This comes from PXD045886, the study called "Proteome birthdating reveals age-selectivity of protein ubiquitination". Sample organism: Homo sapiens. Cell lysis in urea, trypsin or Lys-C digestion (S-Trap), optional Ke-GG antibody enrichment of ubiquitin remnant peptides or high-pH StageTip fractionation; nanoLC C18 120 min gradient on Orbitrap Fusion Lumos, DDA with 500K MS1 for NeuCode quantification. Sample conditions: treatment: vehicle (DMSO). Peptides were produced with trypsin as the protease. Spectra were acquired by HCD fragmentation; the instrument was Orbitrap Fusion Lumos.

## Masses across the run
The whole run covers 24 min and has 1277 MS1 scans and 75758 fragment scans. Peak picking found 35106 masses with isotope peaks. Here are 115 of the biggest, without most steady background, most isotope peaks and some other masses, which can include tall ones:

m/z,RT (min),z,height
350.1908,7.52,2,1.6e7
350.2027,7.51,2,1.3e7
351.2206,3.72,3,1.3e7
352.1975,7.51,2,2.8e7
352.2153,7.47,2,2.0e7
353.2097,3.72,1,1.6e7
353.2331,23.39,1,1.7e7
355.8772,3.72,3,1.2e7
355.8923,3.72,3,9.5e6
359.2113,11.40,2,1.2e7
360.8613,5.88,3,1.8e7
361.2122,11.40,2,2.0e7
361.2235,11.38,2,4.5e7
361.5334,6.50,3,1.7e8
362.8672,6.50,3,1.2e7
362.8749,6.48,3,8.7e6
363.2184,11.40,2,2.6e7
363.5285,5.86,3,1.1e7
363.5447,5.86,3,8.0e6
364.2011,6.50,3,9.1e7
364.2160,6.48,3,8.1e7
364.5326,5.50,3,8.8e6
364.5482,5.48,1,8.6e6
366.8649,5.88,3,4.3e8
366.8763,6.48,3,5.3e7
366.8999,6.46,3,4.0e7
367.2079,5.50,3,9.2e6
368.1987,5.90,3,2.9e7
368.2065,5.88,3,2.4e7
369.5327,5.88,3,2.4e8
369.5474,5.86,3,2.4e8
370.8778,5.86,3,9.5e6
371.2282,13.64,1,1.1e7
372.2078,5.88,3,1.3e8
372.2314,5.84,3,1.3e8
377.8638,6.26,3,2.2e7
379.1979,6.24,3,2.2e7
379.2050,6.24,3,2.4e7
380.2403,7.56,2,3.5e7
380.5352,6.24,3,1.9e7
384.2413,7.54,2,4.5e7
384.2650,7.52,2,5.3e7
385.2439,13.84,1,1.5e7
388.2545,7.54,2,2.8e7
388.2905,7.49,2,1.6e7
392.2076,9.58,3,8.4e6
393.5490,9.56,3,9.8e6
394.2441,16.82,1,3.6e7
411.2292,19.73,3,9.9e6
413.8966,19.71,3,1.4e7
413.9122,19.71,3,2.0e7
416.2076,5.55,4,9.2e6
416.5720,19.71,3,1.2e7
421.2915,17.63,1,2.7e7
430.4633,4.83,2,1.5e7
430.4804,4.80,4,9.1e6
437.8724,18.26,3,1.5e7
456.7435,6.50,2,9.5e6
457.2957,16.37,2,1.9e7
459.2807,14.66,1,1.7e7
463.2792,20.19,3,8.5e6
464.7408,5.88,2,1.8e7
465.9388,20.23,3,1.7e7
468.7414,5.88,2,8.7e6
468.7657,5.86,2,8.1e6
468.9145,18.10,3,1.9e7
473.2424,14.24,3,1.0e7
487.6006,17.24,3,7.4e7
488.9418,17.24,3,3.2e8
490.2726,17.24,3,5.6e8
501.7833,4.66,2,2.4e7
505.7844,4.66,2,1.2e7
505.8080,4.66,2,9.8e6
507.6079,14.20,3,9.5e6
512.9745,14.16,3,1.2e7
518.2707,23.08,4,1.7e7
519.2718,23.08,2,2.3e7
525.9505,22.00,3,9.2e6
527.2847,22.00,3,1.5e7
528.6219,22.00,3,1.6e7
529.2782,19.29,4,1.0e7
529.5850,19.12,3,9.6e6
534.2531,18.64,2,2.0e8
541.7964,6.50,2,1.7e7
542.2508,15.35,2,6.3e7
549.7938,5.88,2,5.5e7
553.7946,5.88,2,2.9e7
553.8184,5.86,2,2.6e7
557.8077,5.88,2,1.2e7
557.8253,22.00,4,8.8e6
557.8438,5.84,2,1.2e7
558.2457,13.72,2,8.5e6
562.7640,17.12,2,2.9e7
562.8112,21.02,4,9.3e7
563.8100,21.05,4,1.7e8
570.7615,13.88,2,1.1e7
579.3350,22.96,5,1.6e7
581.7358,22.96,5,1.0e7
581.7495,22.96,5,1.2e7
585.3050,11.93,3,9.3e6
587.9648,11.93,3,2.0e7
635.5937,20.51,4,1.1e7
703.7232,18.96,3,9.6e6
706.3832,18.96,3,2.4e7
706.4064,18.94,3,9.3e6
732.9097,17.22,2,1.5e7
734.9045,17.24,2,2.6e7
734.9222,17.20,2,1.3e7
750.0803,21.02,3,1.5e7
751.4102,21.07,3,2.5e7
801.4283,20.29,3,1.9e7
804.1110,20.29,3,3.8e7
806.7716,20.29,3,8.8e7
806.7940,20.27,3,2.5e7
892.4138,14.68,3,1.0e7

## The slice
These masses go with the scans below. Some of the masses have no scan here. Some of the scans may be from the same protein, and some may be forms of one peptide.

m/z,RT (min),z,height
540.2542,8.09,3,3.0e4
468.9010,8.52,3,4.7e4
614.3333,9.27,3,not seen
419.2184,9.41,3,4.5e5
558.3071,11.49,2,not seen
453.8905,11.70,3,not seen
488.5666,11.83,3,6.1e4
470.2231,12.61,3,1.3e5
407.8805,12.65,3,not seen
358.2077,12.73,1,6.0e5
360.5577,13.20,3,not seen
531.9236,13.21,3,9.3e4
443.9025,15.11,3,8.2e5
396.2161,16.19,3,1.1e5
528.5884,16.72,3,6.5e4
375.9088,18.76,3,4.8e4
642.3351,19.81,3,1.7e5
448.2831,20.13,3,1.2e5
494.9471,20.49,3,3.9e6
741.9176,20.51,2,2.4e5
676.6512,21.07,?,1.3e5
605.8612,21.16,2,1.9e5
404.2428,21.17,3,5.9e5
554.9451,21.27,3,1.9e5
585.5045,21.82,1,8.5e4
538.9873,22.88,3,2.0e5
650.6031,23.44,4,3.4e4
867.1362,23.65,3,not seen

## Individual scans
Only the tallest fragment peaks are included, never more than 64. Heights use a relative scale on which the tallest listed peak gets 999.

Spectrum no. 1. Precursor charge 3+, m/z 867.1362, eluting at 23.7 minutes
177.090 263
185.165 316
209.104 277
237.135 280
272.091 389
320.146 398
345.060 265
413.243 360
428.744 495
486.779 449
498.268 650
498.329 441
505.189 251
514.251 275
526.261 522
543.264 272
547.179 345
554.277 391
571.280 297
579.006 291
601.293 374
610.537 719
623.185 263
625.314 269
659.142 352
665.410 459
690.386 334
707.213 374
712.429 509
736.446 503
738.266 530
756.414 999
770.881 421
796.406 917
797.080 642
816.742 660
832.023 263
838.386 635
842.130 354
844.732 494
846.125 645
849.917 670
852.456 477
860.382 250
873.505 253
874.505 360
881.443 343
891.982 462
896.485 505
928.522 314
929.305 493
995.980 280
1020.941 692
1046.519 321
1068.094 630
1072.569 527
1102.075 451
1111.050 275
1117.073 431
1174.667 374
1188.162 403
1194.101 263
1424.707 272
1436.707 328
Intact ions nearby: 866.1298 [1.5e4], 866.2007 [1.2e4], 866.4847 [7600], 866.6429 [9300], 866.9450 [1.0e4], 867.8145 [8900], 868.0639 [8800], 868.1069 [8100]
Peak annotations: 665.410 = y6, 736.446 = y7 +A, 873.505 = y8 +H, 1174.667 = y11 +TTV, 852.456 = y16++, 1194.101 = y22++, 498.268 = b9++, 428.744 = y8-NH3++, 928.522 = y18-H2O++, 1117.073 = y21-NH3++, 554.277 = b10-NH3++, 185.165 = a2
Putative peptide: VIHDNFGIVEGLMTTVHAITATQK(+4)
How sure: 0.75

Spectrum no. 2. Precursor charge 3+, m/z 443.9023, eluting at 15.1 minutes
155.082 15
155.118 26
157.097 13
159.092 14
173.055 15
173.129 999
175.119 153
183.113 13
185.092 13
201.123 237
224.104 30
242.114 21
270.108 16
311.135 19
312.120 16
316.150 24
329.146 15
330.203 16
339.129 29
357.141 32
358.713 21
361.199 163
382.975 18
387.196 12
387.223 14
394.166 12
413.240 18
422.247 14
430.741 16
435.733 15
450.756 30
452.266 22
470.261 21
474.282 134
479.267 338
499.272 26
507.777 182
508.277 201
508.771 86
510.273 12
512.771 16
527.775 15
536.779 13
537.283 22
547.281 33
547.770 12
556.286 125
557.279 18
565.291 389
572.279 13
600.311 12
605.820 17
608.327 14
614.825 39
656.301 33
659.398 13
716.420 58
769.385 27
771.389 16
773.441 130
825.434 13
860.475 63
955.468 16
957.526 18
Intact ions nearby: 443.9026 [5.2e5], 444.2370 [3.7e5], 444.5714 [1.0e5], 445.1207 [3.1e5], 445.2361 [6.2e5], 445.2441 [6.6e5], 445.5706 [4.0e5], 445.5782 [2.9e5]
Peak annotations: 175.119 = y1 +R, 361.199 = y2 +W, 474.282 = y3 +L, 716.420 = y4 +K(gg), 358.713 = y4++, 773.441 = y5 +G, 387.223 = y5++, 860.475 = y6 +S, 430.741 = y6++, 957.526 = y7 +P, 479.267 = y7++, 507.777 = y8++ +G, 565.291 = y9++ +D, 614.825 = y10++ +V, 201.123 = b2 +TV, 316.150 = b3 +D, 470.261 = y7-H2O++, 556.286 = y9-H2O++, 605.820 = y10-H2O++, 183.113 = b2-H2O, 173.129 = a2, 155.082 = internal-GP, 157.097 = internal-PS-CO, 173.055 = internal-DG, 185.092 = internal-PS, 224.104 = internal-GPS-H2O, 242.114 = internal-GPS, 270.108 = internal-DGP, 357.141 = internal-DGPS, 387.196 = internal-SGK(gg), 159.092 = immonium W, 508.277 = y8++ 13C
Putative peptide: TVDGPSGK(gg)LWR
How sure: 0.99

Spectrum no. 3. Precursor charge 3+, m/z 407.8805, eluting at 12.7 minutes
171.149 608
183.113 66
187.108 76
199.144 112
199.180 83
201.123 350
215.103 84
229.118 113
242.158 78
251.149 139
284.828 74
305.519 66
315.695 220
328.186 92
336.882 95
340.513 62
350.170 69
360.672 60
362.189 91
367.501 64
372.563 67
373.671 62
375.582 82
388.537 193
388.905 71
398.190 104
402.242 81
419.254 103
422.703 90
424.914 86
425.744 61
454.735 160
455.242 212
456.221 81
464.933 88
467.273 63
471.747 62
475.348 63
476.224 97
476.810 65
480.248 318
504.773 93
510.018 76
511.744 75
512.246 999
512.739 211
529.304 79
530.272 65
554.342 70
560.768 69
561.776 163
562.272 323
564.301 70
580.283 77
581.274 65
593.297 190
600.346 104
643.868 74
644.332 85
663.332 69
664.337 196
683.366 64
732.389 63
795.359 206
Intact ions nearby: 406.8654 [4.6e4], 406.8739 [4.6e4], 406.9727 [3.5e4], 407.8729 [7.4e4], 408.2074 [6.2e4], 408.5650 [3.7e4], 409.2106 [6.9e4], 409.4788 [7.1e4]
Peak annotations: 593.297 = y5, 664.337 = y6 +A, 398.190 = y7++ +M, 454.735 = y8++ +L, 512.246 = y9++ +D, 561.776 = y10++ +V, 199.144 = b2 +VV, 529.304 = y5-CH4SO, 480.248 = y9-CH4SO++, 171.149 = a2, 328.186 = internal-VDL
Putative peptide: VVDLMAHM(ox)ASK(+4)
How sure: 0.98

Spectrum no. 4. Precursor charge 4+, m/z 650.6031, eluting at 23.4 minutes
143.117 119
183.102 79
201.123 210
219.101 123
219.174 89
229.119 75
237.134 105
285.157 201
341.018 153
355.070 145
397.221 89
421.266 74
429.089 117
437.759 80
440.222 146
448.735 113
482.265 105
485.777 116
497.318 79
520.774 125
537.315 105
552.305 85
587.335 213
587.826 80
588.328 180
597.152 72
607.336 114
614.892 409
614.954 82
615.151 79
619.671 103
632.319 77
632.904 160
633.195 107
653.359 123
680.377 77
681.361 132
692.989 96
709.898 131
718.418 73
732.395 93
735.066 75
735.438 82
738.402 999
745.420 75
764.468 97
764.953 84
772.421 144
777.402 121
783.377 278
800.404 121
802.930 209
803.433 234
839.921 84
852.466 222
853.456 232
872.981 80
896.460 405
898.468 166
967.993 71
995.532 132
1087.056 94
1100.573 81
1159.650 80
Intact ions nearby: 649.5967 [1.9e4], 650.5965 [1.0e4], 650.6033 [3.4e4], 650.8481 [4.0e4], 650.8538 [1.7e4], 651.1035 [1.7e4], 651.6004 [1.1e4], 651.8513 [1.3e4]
Peak annotations: 537.315 = y10++, 653.359 = y12++ +MT, 709.898 = y13++ +L, 802.930 = y15++ +EG, 852.466 = y16++ +V, 783.377 = b7, 896.460 = b8 +I, 448.735 = b8++, 995.532 = b9 +V, 967.993 = b18++, 440.222 = b8-NH3++, 803.433 = y15++ 13C
Putative peptide: VIHDNFGIVEGLMTTVHAITATQK(+4)
How sure: 0.90

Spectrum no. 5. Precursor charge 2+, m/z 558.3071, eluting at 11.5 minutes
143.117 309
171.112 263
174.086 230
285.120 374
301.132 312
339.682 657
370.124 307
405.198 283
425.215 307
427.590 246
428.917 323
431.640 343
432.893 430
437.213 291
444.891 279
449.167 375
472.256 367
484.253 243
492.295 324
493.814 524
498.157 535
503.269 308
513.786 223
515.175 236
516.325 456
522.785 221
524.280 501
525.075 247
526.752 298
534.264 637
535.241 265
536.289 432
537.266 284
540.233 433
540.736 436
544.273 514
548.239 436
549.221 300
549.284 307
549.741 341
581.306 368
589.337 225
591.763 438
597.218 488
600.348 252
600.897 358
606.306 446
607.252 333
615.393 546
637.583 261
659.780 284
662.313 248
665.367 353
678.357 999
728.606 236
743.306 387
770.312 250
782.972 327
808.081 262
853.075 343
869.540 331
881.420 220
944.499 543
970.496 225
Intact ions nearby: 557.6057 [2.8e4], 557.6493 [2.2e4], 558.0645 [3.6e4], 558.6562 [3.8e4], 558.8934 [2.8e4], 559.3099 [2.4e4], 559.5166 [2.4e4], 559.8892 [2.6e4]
Peak annotations: 516.325 = y3 +K(gg)VR, 615.393 = y4 +V, 370.124 = b3-H2O
Putative peptide: EEELVK(gg)VR
How sure: 0.90

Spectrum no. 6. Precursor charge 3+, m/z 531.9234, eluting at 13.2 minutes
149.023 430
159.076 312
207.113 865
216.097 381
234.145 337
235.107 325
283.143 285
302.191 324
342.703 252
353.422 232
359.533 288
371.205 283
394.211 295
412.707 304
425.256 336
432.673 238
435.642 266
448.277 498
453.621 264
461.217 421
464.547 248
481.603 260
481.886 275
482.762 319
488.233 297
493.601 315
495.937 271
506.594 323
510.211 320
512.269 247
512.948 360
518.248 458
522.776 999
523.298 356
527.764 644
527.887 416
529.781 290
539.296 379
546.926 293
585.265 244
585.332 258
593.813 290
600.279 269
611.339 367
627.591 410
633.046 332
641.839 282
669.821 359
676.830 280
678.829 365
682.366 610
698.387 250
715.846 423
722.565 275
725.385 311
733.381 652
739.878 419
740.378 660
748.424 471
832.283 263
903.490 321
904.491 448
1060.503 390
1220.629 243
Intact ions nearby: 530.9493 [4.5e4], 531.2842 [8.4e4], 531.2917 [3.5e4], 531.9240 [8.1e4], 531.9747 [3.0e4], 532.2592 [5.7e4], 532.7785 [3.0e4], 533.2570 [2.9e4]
Peak annotations: 234.145 = y2 +SK, 448.277 = y4 +TL, 611.339 = y5 +Y, 725.385 = y6 +N, 1060.503 = y9 +DGY, 715.846 = y12++ +AGK(gg), 235.107 = b2 +YA, 207.113 = a2
Putative peptide: YAGK(gg)DGYNYTLSK
How sure: 0.99

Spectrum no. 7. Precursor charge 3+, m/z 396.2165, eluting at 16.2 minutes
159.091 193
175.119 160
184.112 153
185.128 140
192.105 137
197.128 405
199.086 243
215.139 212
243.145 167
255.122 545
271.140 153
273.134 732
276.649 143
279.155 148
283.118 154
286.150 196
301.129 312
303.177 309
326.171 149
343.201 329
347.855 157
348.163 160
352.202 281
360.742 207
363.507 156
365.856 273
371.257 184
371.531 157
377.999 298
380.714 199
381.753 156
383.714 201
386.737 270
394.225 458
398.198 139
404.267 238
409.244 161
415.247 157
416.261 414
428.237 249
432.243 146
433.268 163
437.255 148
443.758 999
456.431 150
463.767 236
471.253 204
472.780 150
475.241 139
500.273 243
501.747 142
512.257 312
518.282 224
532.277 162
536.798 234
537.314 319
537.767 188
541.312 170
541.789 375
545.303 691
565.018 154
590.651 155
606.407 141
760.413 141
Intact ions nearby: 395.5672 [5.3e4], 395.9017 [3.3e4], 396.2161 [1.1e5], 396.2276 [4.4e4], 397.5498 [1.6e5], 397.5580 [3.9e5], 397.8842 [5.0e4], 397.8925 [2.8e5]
Peak annotations: 175.119 = y1 +R, 303.177 = y2 +Q, 416.261 = y3 +L, 545.303 = y4 +E, 394.225 = y5++ +K(gg), 443.758 = y6++ +V, 536.798 = y7++ +W, 301.129 = b2 +NW, 286.150 = y2-NH3, 283.118 = b2-H2O, 273.134 = a2, 471.253 = internal-VK(gg)E, 159.091 = immonium W
Putative peptide: NWVK(gg)ELQR
How sure: 0.99

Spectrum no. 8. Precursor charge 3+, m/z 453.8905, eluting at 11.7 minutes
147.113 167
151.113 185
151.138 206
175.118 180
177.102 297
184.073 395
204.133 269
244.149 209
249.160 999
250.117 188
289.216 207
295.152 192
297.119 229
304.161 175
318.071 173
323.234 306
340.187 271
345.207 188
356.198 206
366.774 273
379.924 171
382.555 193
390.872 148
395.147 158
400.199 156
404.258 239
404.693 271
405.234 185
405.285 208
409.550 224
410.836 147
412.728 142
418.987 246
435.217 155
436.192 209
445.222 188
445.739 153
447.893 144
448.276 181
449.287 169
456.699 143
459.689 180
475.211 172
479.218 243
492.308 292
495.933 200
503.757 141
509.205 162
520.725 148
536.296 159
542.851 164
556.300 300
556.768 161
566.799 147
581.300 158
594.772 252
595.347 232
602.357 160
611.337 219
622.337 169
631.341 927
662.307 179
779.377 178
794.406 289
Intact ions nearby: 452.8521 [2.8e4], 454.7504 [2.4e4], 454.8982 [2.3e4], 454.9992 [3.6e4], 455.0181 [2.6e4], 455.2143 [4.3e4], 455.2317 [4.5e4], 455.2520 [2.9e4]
Peak annotations: 147.113 = y1 +K, 448.276 = y4 +TLS, 611.337 = y5 +Y, 456.699 = b7++, 447.893 = precursor-H2O+++
Putative peptide: GK(gg)DGYNYTLSK
How sure: 0.25

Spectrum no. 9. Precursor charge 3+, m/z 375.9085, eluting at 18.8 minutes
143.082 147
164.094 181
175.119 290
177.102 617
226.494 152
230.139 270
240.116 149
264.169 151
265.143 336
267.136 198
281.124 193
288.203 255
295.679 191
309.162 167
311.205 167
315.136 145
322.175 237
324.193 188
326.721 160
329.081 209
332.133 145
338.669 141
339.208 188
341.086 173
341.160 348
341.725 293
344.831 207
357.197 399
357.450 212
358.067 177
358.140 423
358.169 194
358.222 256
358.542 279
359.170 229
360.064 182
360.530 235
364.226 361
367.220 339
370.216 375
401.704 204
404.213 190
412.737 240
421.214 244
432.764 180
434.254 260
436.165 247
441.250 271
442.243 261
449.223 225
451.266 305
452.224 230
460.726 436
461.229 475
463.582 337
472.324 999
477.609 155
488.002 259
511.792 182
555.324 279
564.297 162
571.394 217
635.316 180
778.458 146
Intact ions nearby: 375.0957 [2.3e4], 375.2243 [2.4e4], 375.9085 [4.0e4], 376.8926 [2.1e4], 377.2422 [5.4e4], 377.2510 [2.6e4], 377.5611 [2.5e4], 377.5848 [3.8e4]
Peak annotations: 175.119 = y1 +R, 288.203 = y2 +L, 472.324 = y4 +AL, 571.394 = y5 +V, 442.243 = b3 +AK(gg)Q, 555.324 = b4 +L
Putative peptide: AK(gg)QLVALLR
How sure: 0.90

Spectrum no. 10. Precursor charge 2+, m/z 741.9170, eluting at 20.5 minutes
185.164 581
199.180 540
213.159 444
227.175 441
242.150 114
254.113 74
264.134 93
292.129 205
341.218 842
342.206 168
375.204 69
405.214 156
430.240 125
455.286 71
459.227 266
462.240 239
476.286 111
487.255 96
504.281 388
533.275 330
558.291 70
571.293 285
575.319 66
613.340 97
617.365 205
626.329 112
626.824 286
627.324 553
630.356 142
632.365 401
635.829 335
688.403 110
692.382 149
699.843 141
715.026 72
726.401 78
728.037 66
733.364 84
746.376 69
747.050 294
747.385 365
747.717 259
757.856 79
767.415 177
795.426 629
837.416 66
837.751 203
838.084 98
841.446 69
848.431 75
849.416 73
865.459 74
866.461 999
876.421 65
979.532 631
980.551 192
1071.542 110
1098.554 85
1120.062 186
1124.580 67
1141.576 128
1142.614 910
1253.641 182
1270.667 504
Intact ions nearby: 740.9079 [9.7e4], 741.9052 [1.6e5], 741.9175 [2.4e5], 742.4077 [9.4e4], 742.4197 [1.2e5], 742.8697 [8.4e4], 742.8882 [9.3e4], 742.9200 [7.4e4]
Peak annotations: 632.365 = y6, 795.426 = y7 +Y, 866.461 = y8 +A, 1142.614 = y10 +YL, 1270.667 = y11 +Q, 692.382 = y12++ +I, 213.159 = b2 +VI, 341.218 = b3 +Q, 504.281 = b4 +Y, 617.365 = b5 +L, 688.403 = b6 +A, 1253.641 = y11-NH3, 627.324 = y11-NH3++, 487.255 = b4-NH3, 185.164 = a2, 476.286 = a4, 242.150 = internal-IQ, 264.134 = internal-QY-CO, 292.129 = internal-QY, 405.214 = internal-IQY
Putative peptide: VIQYLAYVASSHK(+4)
How sure: 0.99

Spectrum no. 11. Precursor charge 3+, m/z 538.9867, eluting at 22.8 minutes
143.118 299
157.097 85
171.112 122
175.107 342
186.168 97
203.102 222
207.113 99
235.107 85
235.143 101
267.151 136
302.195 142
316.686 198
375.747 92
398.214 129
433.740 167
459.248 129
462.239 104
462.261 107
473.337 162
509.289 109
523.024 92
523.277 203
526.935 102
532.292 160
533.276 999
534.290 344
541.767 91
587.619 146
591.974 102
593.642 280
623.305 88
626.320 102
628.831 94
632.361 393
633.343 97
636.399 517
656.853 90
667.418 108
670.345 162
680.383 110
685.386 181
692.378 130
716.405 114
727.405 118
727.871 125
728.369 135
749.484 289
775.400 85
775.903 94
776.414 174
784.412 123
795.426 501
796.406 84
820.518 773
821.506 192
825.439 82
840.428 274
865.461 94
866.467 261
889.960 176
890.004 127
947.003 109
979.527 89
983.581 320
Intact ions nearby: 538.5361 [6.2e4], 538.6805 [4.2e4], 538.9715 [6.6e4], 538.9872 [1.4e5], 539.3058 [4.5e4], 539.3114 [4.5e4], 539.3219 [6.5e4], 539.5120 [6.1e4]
Against scan 10, the neutral mass is about 132.12 Da heavier. Shared peaks include that scan's y6, y7, y8 and y12++. Moved by the same mass: that scan's b3 to 473.337 (b4 here), b4 to 636.399 (b5 here), b5 to 749.484 (b6 here), b6 to 820.518 (b7 here).
Peak annotations: 462.261 = y4, 267.151 = y5++ +A, 632.361 = y6 +V, 316.686 = y6++, 795.426 = y7 +Y, 398.214 = y7++, 866.467 = y8 +A, 433.740 = y8++, 692.378 = y12++, 473.337 = b4, 636.399 = b5 +Y, 749.484 = b6 +L, 820.518 = b7 +A, 983.581 = b8 +Y
Putative peptide: K(+4)VIQYLAYVASSHK(+4)
How sure: 0.99

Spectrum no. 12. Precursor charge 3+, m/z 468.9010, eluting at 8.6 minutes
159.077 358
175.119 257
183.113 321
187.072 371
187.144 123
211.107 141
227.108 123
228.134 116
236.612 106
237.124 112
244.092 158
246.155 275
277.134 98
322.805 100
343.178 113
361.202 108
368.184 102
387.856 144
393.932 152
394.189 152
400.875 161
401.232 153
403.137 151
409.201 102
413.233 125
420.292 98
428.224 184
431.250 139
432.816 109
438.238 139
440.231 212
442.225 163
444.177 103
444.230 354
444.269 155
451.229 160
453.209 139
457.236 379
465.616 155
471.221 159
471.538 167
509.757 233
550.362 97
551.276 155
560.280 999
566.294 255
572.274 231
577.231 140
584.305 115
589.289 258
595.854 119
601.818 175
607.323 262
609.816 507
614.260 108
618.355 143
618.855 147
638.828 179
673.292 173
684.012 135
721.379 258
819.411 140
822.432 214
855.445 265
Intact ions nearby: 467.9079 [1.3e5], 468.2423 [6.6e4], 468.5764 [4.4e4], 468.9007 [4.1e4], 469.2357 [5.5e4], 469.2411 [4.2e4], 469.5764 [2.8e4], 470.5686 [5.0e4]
Peak annotations: 175.119 = y1 +R, 855.445 = y6, 428.224 = y6++, 509.757 = y7++ +Y, 560.280 = y8++ +T, 609.816 = y9++ +V, 187.072 = b2 +DA, 551.276 = y8-H2O++, 159.077 = a2
Putative peptide: DAVTYTEHAK(gg)R
How sure: 0.99

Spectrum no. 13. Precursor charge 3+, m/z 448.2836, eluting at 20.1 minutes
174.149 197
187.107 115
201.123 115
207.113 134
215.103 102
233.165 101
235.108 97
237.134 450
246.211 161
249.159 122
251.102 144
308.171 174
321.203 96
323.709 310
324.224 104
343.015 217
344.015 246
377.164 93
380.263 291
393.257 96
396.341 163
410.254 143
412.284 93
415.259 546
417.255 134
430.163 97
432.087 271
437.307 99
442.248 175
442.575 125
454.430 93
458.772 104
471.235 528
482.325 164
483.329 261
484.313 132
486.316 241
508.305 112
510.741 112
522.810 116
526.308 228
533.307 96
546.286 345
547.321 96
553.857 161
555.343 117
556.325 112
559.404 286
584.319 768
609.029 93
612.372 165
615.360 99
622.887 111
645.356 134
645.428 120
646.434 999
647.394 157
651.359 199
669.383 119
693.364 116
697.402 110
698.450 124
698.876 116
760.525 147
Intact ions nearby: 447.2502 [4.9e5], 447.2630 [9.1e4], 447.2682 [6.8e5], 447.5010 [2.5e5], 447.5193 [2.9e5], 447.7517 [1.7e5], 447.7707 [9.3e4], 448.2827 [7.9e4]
Peak annotations: 396.341 = y3 +LK(+4)K(+4), 559.404 = y4 +Y, 646.434 = y5 +S, 380.263 = y6++ +I, 553.857 = y9++ +AYI, 415.259 = y10+++ +H, 237.134 = b2 +VH, 308.171 = b3 +A, 471.235 = b4 +Y, 584.319 = b5 +I, 697.402 = b6 +I, 556.325 = a5
Putative peptide: VHAYIISYLK(+4)K(+4)
How sure: 0.99

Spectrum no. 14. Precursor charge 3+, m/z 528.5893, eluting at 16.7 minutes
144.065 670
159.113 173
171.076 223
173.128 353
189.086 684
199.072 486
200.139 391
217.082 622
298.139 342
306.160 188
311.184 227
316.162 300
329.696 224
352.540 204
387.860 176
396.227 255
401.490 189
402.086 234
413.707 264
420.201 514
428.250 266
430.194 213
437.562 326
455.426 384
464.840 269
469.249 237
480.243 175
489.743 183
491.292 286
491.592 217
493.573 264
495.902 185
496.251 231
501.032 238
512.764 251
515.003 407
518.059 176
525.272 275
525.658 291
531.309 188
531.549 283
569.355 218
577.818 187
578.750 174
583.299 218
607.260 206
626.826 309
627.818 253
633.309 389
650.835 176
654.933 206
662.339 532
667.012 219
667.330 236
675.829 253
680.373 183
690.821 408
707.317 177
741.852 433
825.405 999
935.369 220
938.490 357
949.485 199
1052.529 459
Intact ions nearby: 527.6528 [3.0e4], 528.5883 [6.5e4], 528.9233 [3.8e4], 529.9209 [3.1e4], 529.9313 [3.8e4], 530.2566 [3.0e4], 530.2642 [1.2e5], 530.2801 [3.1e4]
Peak annotations: 306.160 = y2 +MR, 420.201 = y3 +N, 662.339 = y4 +K(gg), 825.405 = y5 +Y, 938.490 = y6 +L, 1052.529 = y7 +N, 626.826 = y9++ +SI, 217.082 = b2 +DT, 675.829 = y10-NH3++, 199.072 = b2-H2O, 189.086 = a2, 428.250 = internal-SINL, 430.194 = internal-DSIN
Putative peptide: DTDSINLYK(gg)NMR
How sure: 0.99

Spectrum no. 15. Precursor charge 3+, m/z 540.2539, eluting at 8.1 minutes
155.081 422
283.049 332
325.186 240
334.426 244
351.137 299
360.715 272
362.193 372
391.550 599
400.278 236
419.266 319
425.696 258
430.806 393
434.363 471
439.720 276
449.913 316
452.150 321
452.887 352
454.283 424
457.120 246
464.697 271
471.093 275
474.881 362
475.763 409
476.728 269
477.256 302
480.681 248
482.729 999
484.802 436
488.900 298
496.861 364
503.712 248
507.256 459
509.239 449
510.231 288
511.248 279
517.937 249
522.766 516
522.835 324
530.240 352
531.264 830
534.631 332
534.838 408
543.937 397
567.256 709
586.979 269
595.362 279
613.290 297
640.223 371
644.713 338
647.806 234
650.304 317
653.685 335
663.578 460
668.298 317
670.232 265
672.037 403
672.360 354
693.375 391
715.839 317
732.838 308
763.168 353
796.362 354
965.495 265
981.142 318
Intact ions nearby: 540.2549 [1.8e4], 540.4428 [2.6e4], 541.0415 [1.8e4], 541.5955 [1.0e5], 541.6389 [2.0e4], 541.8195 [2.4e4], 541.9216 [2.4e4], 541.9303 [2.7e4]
Peak annotations: 668.298 = y5, 796.362 = y6 +Q, 482.729 = y8++ +PA, 732.838 = y11++ +EEK(gg), 155.081 = b2 +GP
Putative peptide: GPEEK(gg)PAQESNYR
How sure: 0.90

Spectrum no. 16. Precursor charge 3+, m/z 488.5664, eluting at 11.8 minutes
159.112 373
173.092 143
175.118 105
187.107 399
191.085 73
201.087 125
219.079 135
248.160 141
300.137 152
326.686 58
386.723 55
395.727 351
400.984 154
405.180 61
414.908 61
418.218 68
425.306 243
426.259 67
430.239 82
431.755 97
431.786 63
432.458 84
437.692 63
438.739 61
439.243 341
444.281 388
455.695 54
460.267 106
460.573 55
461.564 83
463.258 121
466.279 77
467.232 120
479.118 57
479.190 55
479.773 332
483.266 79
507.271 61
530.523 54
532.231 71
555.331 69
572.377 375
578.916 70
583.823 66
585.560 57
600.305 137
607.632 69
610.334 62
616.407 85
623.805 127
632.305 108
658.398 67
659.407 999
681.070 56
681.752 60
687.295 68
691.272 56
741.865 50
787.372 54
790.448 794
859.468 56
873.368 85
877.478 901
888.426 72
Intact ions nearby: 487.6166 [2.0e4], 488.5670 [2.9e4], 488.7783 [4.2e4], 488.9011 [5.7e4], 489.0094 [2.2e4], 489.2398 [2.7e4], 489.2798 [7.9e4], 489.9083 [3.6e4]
Peak annotations: 248.160 = y2 +TK, 444.281 = y4 +PV, 632.305 = y9++, 201.087 = b2 +AE, 687.295 = b5 +DK(gg)E, 873.368 = b6 +W, 888.426 = y7-H2O, 600.305 = y9-CH4SO++, 173.092 = a2, 467.232 = precursor-CH4SO+++
Putative peptide: AEDK(gg)EWM(ox)PVTK
How sure: 0.90

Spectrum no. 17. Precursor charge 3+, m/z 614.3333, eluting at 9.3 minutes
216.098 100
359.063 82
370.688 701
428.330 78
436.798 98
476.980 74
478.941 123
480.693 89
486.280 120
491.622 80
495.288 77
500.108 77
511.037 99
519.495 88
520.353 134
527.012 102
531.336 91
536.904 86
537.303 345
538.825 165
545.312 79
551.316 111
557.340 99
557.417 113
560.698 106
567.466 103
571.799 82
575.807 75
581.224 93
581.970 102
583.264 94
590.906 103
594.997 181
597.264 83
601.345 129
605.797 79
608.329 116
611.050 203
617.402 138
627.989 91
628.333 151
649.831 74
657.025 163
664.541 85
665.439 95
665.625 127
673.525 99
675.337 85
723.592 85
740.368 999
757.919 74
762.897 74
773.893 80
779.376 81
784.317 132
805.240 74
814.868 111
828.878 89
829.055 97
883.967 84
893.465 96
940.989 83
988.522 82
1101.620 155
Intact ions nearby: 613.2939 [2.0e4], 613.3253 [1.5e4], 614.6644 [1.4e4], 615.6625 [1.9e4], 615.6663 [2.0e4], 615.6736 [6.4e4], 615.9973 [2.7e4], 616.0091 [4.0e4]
Peak annotations: none
Putative peptide: unidentified

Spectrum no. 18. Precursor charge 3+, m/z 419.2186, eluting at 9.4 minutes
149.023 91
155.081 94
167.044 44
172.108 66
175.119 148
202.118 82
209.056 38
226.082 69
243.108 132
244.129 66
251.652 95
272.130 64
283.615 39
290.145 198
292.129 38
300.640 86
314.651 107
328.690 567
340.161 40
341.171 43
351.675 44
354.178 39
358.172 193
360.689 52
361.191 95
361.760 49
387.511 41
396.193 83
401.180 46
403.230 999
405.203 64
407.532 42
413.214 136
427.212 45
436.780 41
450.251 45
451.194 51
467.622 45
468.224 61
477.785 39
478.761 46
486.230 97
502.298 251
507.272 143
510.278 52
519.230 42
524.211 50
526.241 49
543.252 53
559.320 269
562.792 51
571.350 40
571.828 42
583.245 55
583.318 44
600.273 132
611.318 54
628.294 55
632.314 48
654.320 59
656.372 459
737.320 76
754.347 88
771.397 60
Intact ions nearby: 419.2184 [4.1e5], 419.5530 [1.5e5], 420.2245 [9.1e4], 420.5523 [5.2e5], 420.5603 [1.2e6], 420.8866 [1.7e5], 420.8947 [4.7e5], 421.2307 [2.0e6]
Peak annotations: 175.119 = y1 +R, 290.145 = y2 +D, 403.230 = y3 +L, 202.118 = y3++, 502.298 = y4 +V, 251.652 = y4++, 559.320 = y5 +G, 656.372 = y6 +P, 328.690 = y6++, 771.397 = y7 +D, 507.272 = y8++ +K(gg), 243.108 = b2 +NQ, 600.273 = b4 +K(gg)D, 300.640 = b4++, 754.347 = b6 +PG, 427.212 = b7++ +V, 562.792 = y9-NH3++, 226.082 = b2-NH3, 468.224 = b3-NH3, 583.245 = b4-NH3, 292.129 = b4-NH3++, 340.161 = b5-H2O++, 737.320 = b6-NH3, 413.214 = precursor-H2O+++, 155.081 = internal-PG, 358.172 = internal-K(gg)D, 486.230 = internal-QK(gg)D
Putative peptide: NQK(gg)DPGVLDR
How sure: 0.99

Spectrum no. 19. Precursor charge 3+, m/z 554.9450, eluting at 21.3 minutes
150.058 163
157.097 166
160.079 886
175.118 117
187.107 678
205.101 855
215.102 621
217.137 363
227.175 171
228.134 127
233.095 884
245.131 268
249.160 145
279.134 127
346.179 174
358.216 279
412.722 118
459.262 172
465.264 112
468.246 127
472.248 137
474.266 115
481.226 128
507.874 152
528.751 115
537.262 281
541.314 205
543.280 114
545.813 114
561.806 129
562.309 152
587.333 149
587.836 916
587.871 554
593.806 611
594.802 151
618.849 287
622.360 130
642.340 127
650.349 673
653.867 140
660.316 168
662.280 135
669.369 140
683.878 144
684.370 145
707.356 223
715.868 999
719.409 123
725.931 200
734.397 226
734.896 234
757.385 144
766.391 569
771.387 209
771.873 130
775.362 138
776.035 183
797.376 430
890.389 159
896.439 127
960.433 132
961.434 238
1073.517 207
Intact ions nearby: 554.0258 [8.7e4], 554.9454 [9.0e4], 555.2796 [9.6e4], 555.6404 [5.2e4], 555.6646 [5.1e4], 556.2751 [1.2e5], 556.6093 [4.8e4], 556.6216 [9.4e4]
Peak annotations: 660.316 = y6, 797.376 = y7 +H, 960.433 = y8 +Y, 1073.517 = y9 +L, 537.262 = y9++, 593.806 = y10++ +L, 650.349 = y11++ +L, 715.868 = y12++ +M, 766.391 = y13++ +T, 233.095 = b2 +MT, 896.439 = y8-CH4SO, 528.751 = y9-NH3++, 561.806 = y10-CH4SO++, 707.356 = y12-NH3++, 734.397 = y13-CH4SO++, 757.385 = y13-H2O++, 205.101 = a2, 346.179 = internal-TML, 358.216 = internal-MLL, 459.262 = internal-TMLL, 562.309 = y10-CH4SO++ 13C, 734.896 = y13-CH4SO++ 13C
Putative peptide: MTMLLLYHSTM(ox)SSK(+4)
How sure: 0.99

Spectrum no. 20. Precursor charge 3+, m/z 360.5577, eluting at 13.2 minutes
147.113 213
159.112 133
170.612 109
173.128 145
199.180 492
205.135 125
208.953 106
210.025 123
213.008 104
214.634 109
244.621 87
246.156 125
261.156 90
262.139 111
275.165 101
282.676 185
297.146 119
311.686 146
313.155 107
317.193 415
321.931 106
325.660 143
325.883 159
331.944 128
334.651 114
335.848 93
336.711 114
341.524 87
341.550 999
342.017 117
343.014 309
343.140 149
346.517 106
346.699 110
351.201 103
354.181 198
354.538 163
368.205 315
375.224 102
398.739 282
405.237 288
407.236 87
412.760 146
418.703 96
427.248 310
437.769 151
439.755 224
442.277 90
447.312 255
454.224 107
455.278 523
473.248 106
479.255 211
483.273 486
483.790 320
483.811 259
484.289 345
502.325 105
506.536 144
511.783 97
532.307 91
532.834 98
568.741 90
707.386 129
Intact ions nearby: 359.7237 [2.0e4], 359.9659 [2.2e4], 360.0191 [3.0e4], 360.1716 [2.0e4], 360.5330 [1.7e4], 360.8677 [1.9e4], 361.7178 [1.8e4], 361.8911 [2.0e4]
Peak annotations: 147.113 = y1 +K, 262.139 = y2 +D, 375.224 = y3 +L, 427.248 = y6++ +K(gg)VH, 483.790 = y7++ +I, 199.180 = a2, 484.289 = y7++ 13C
Putative peptide: LIK(gg)VHLDK
How sure: 0.80
Lower-ranked matches: LIKVHLDK(gg) (confidence 0.10)
Localization is not certain.

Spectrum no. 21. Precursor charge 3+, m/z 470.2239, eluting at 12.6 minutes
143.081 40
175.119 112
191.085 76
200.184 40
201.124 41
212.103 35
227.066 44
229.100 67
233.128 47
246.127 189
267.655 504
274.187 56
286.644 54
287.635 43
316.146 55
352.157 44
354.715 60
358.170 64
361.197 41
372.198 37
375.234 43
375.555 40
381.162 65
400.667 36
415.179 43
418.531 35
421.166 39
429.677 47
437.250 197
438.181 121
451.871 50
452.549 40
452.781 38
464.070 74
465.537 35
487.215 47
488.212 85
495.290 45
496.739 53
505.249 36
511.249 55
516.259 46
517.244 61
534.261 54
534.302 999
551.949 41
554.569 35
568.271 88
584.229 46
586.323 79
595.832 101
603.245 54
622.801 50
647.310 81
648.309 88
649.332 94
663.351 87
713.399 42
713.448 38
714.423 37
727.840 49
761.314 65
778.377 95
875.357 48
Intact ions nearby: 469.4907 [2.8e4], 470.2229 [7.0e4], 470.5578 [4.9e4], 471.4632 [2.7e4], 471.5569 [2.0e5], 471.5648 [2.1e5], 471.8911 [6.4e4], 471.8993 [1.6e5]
Peak annotations: 175.119 = y1 +R, 274.187 = y2 +V, 437.250 = y3 +Y, 534.302 = y4 +P, 267.655 = y4++, 649.332 = y5 +D, 778.377 = y6 +E, 568.271 = y8++ +K(gg)D, 516.259 = b3 +C(cam)LK(gg), 316.146 = b4++ +D, 875.357 = b6 +ED, 438.181 = b6++, 246.127 = a2, 358.170 = internal-K(gg)D, 487.215 = internal-K(gg)DE
Putative peptide: C(cam)LK(gg)DEDPYVR
How sure: 0.99

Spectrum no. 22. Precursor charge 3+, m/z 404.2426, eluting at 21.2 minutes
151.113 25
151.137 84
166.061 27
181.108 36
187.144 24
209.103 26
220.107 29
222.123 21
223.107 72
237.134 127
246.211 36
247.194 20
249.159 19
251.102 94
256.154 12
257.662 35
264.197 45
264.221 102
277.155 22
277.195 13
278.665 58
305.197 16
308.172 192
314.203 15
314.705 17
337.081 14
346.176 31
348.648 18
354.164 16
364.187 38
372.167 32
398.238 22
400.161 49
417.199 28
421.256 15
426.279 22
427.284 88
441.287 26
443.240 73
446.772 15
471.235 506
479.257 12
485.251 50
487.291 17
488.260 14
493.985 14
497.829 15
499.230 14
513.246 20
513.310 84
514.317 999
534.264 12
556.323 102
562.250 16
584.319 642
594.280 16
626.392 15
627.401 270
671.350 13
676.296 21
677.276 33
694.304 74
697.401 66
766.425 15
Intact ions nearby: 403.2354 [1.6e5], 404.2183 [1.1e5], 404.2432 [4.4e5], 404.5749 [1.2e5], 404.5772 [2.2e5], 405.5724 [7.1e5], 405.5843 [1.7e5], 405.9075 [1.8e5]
Compared with scan 13, this peptide measures about 132.12 Da lighter. The peaks in common include scan 13's b2, b3, b4, b5 and b6. Shifted by that mass, divided by the ion's charge: scan 13's y3 to 264.221 (y2 here), y4 to 427.284 (y3 here), y5 to 514.317 (y4 here), y6++ to 314.203 (y5++ here).
Peak annotations: 151.137 = y1 +K(+4), 264.221 = y2 +L, 427.284 = y3 +Y, 514.317 = y4 +S, 257.662 = y4++, 627.401 = y5 +I, 314.203 = y5++, 556.323 = y9++, 237.134 = b2 +VH, 308.172 = b3 +A, 471.235 = b4 +Y, 584.319 = b5 +I, 697.401 = b6 +I, 246.211 = y2-H2O, 247.194 = y2-NH3, 305.197 = y5-H2O++, 766.425 = b7-H2O, 443.240 = a4, 398.238 = precursor-H2O+++, 181.108 = internal-HA-CO, 209.103 = internal-HA, 223.107 = internal-SY-CO, 249.159 = internal-YI-CO, 251.102 = internal-SY, 277.155 = internal-YI, 346.176 = internal-ISY-H2O, 364.187 = internal-ISY, 372.167 = internal-HAY, 485.251 = internal-HAYI
Putative peptide: VHAYIISYLK(+4)
How sure: 0.99

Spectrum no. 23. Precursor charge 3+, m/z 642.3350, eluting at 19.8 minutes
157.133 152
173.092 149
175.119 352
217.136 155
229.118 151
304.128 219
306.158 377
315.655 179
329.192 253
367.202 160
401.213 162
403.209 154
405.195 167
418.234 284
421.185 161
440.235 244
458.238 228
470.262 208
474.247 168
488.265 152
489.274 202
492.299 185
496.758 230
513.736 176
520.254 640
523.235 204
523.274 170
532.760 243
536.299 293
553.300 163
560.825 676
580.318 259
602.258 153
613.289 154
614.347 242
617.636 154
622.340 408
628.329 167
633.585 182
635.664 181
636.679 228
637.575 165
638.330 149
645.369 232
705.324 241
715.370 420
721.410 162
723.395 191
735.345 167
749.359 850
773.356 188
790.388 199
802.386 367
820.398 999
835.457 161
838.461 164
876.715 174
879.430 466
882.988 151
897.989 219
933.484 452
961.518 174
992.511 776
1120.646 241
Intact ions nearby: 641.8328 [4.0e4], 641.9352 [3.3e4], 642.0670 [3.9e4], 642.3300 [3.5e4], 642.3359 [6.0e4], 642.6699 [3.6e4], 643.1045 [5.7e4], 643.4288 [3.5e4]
Peak annotations: none
Putative peptide: unidentified

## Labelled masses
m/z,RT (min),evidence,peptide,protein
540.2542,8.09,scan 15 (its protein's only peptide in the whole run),GPEEK(gg)PAQESNYR,SLC20A2 (rests on one peptide)
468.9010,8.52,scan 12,DAVTYTEHAK(gg)R,H4C1
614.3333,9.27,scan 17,unknown,-
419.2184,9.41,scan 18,NQK(gg)DPGVLDR,S100A11
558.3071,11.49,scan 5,EEELVK(gg)VR,MYH9
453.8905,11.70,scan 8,GK(gg)DGYNYTLSK (only a guess),"S100A11, if the peptide is right"
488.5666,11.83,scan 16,AEDK(gg)EWM(ox)PVTK,RPS2
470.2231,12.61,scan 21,C(cam)LK(gg)DEDPYVR,AP2B1 (or a close relative)
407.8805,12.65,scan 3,VVDLMAHM(ox)ASK(+4),GAPDH
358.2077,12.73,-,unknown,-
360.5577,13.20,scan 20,LIK(gg)VHLDK (site uncertain),RPS7
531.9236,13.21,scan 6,YAGK(gg)DGYNYTLSK,S100A11
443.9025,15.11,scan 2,TVDGPSGK(gg)LWR,GAPDH
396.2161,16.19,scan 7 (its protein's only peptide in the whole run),NWVK(gg)ELQR,RAB5A (or a close relative) (rests on one peptide)
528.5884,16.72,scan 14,DTDSINLYK(gg)NMR,XPO1
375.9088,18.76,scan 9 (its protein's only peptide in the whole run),AK(gg)QLVALLR,EPN1 (rests on one peptide)
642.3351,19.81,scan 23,unknown,-
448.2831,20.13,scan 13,VHAYIISYLK(+4)K(+4),EHD2 (or a close relative)
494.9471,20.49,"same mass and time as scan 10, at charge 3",VIQYLAYVASSHK(+4),MYH9
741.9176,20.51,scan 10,VIQYLAYVASSHK(+4),MYH9
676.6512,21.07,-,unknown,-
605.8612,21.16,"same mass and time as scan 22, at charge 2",VHAYIISYLK(+4),EHD2 (or a close relative)
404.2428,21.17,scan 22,VHAYIISYLK(+4),EHD2 (or a close relative)
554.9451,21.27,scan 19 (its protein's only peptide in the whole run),MTMLLLYHSTM(ox)SSK(+4),NUMA1 (rests on one peptide)
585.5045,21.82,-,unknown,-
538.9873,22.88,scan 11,K(+4)VIQYLAYVASSHK(+4),MYH9
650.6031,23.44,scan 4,VIHDNFGIVEGLMTTVHAITATQK(+4),GAPDH
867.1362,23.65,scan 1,VIHDNFGIVEGLMTTVHAITATQK(+4) (uncertain),"GAPDH, if the peptide is right"

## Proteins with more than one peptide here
- Scans 2, 3 and 4: 3 peptides of Glyceraldehyde-3-phosphate dehydrogenase (GAPDH, P04406). These scans cover residues 163-197 and 324-334 of its 335 residues. Scan 1 may belong here too.
- Scans 5, 10 and 11: 3 peptides of Myosin-9 (MYH9, P35579). These scans cover residues 186-199 and 851-858 of its 1960 residues.
- Scans 6 and 18: 2 peptides of Protein S100-A11 (S100A11, P31949). These scans cover residues 24-36 and 53-62 of its 105 residues. Scan 8 may belong here too.
- Scans 13 and 22: 2 peptides of EH domain-containing protein 2 (EHD2, Q9NZN4). These scans cover residues 306-316 of its 543 residues. Each could also come from a close relative.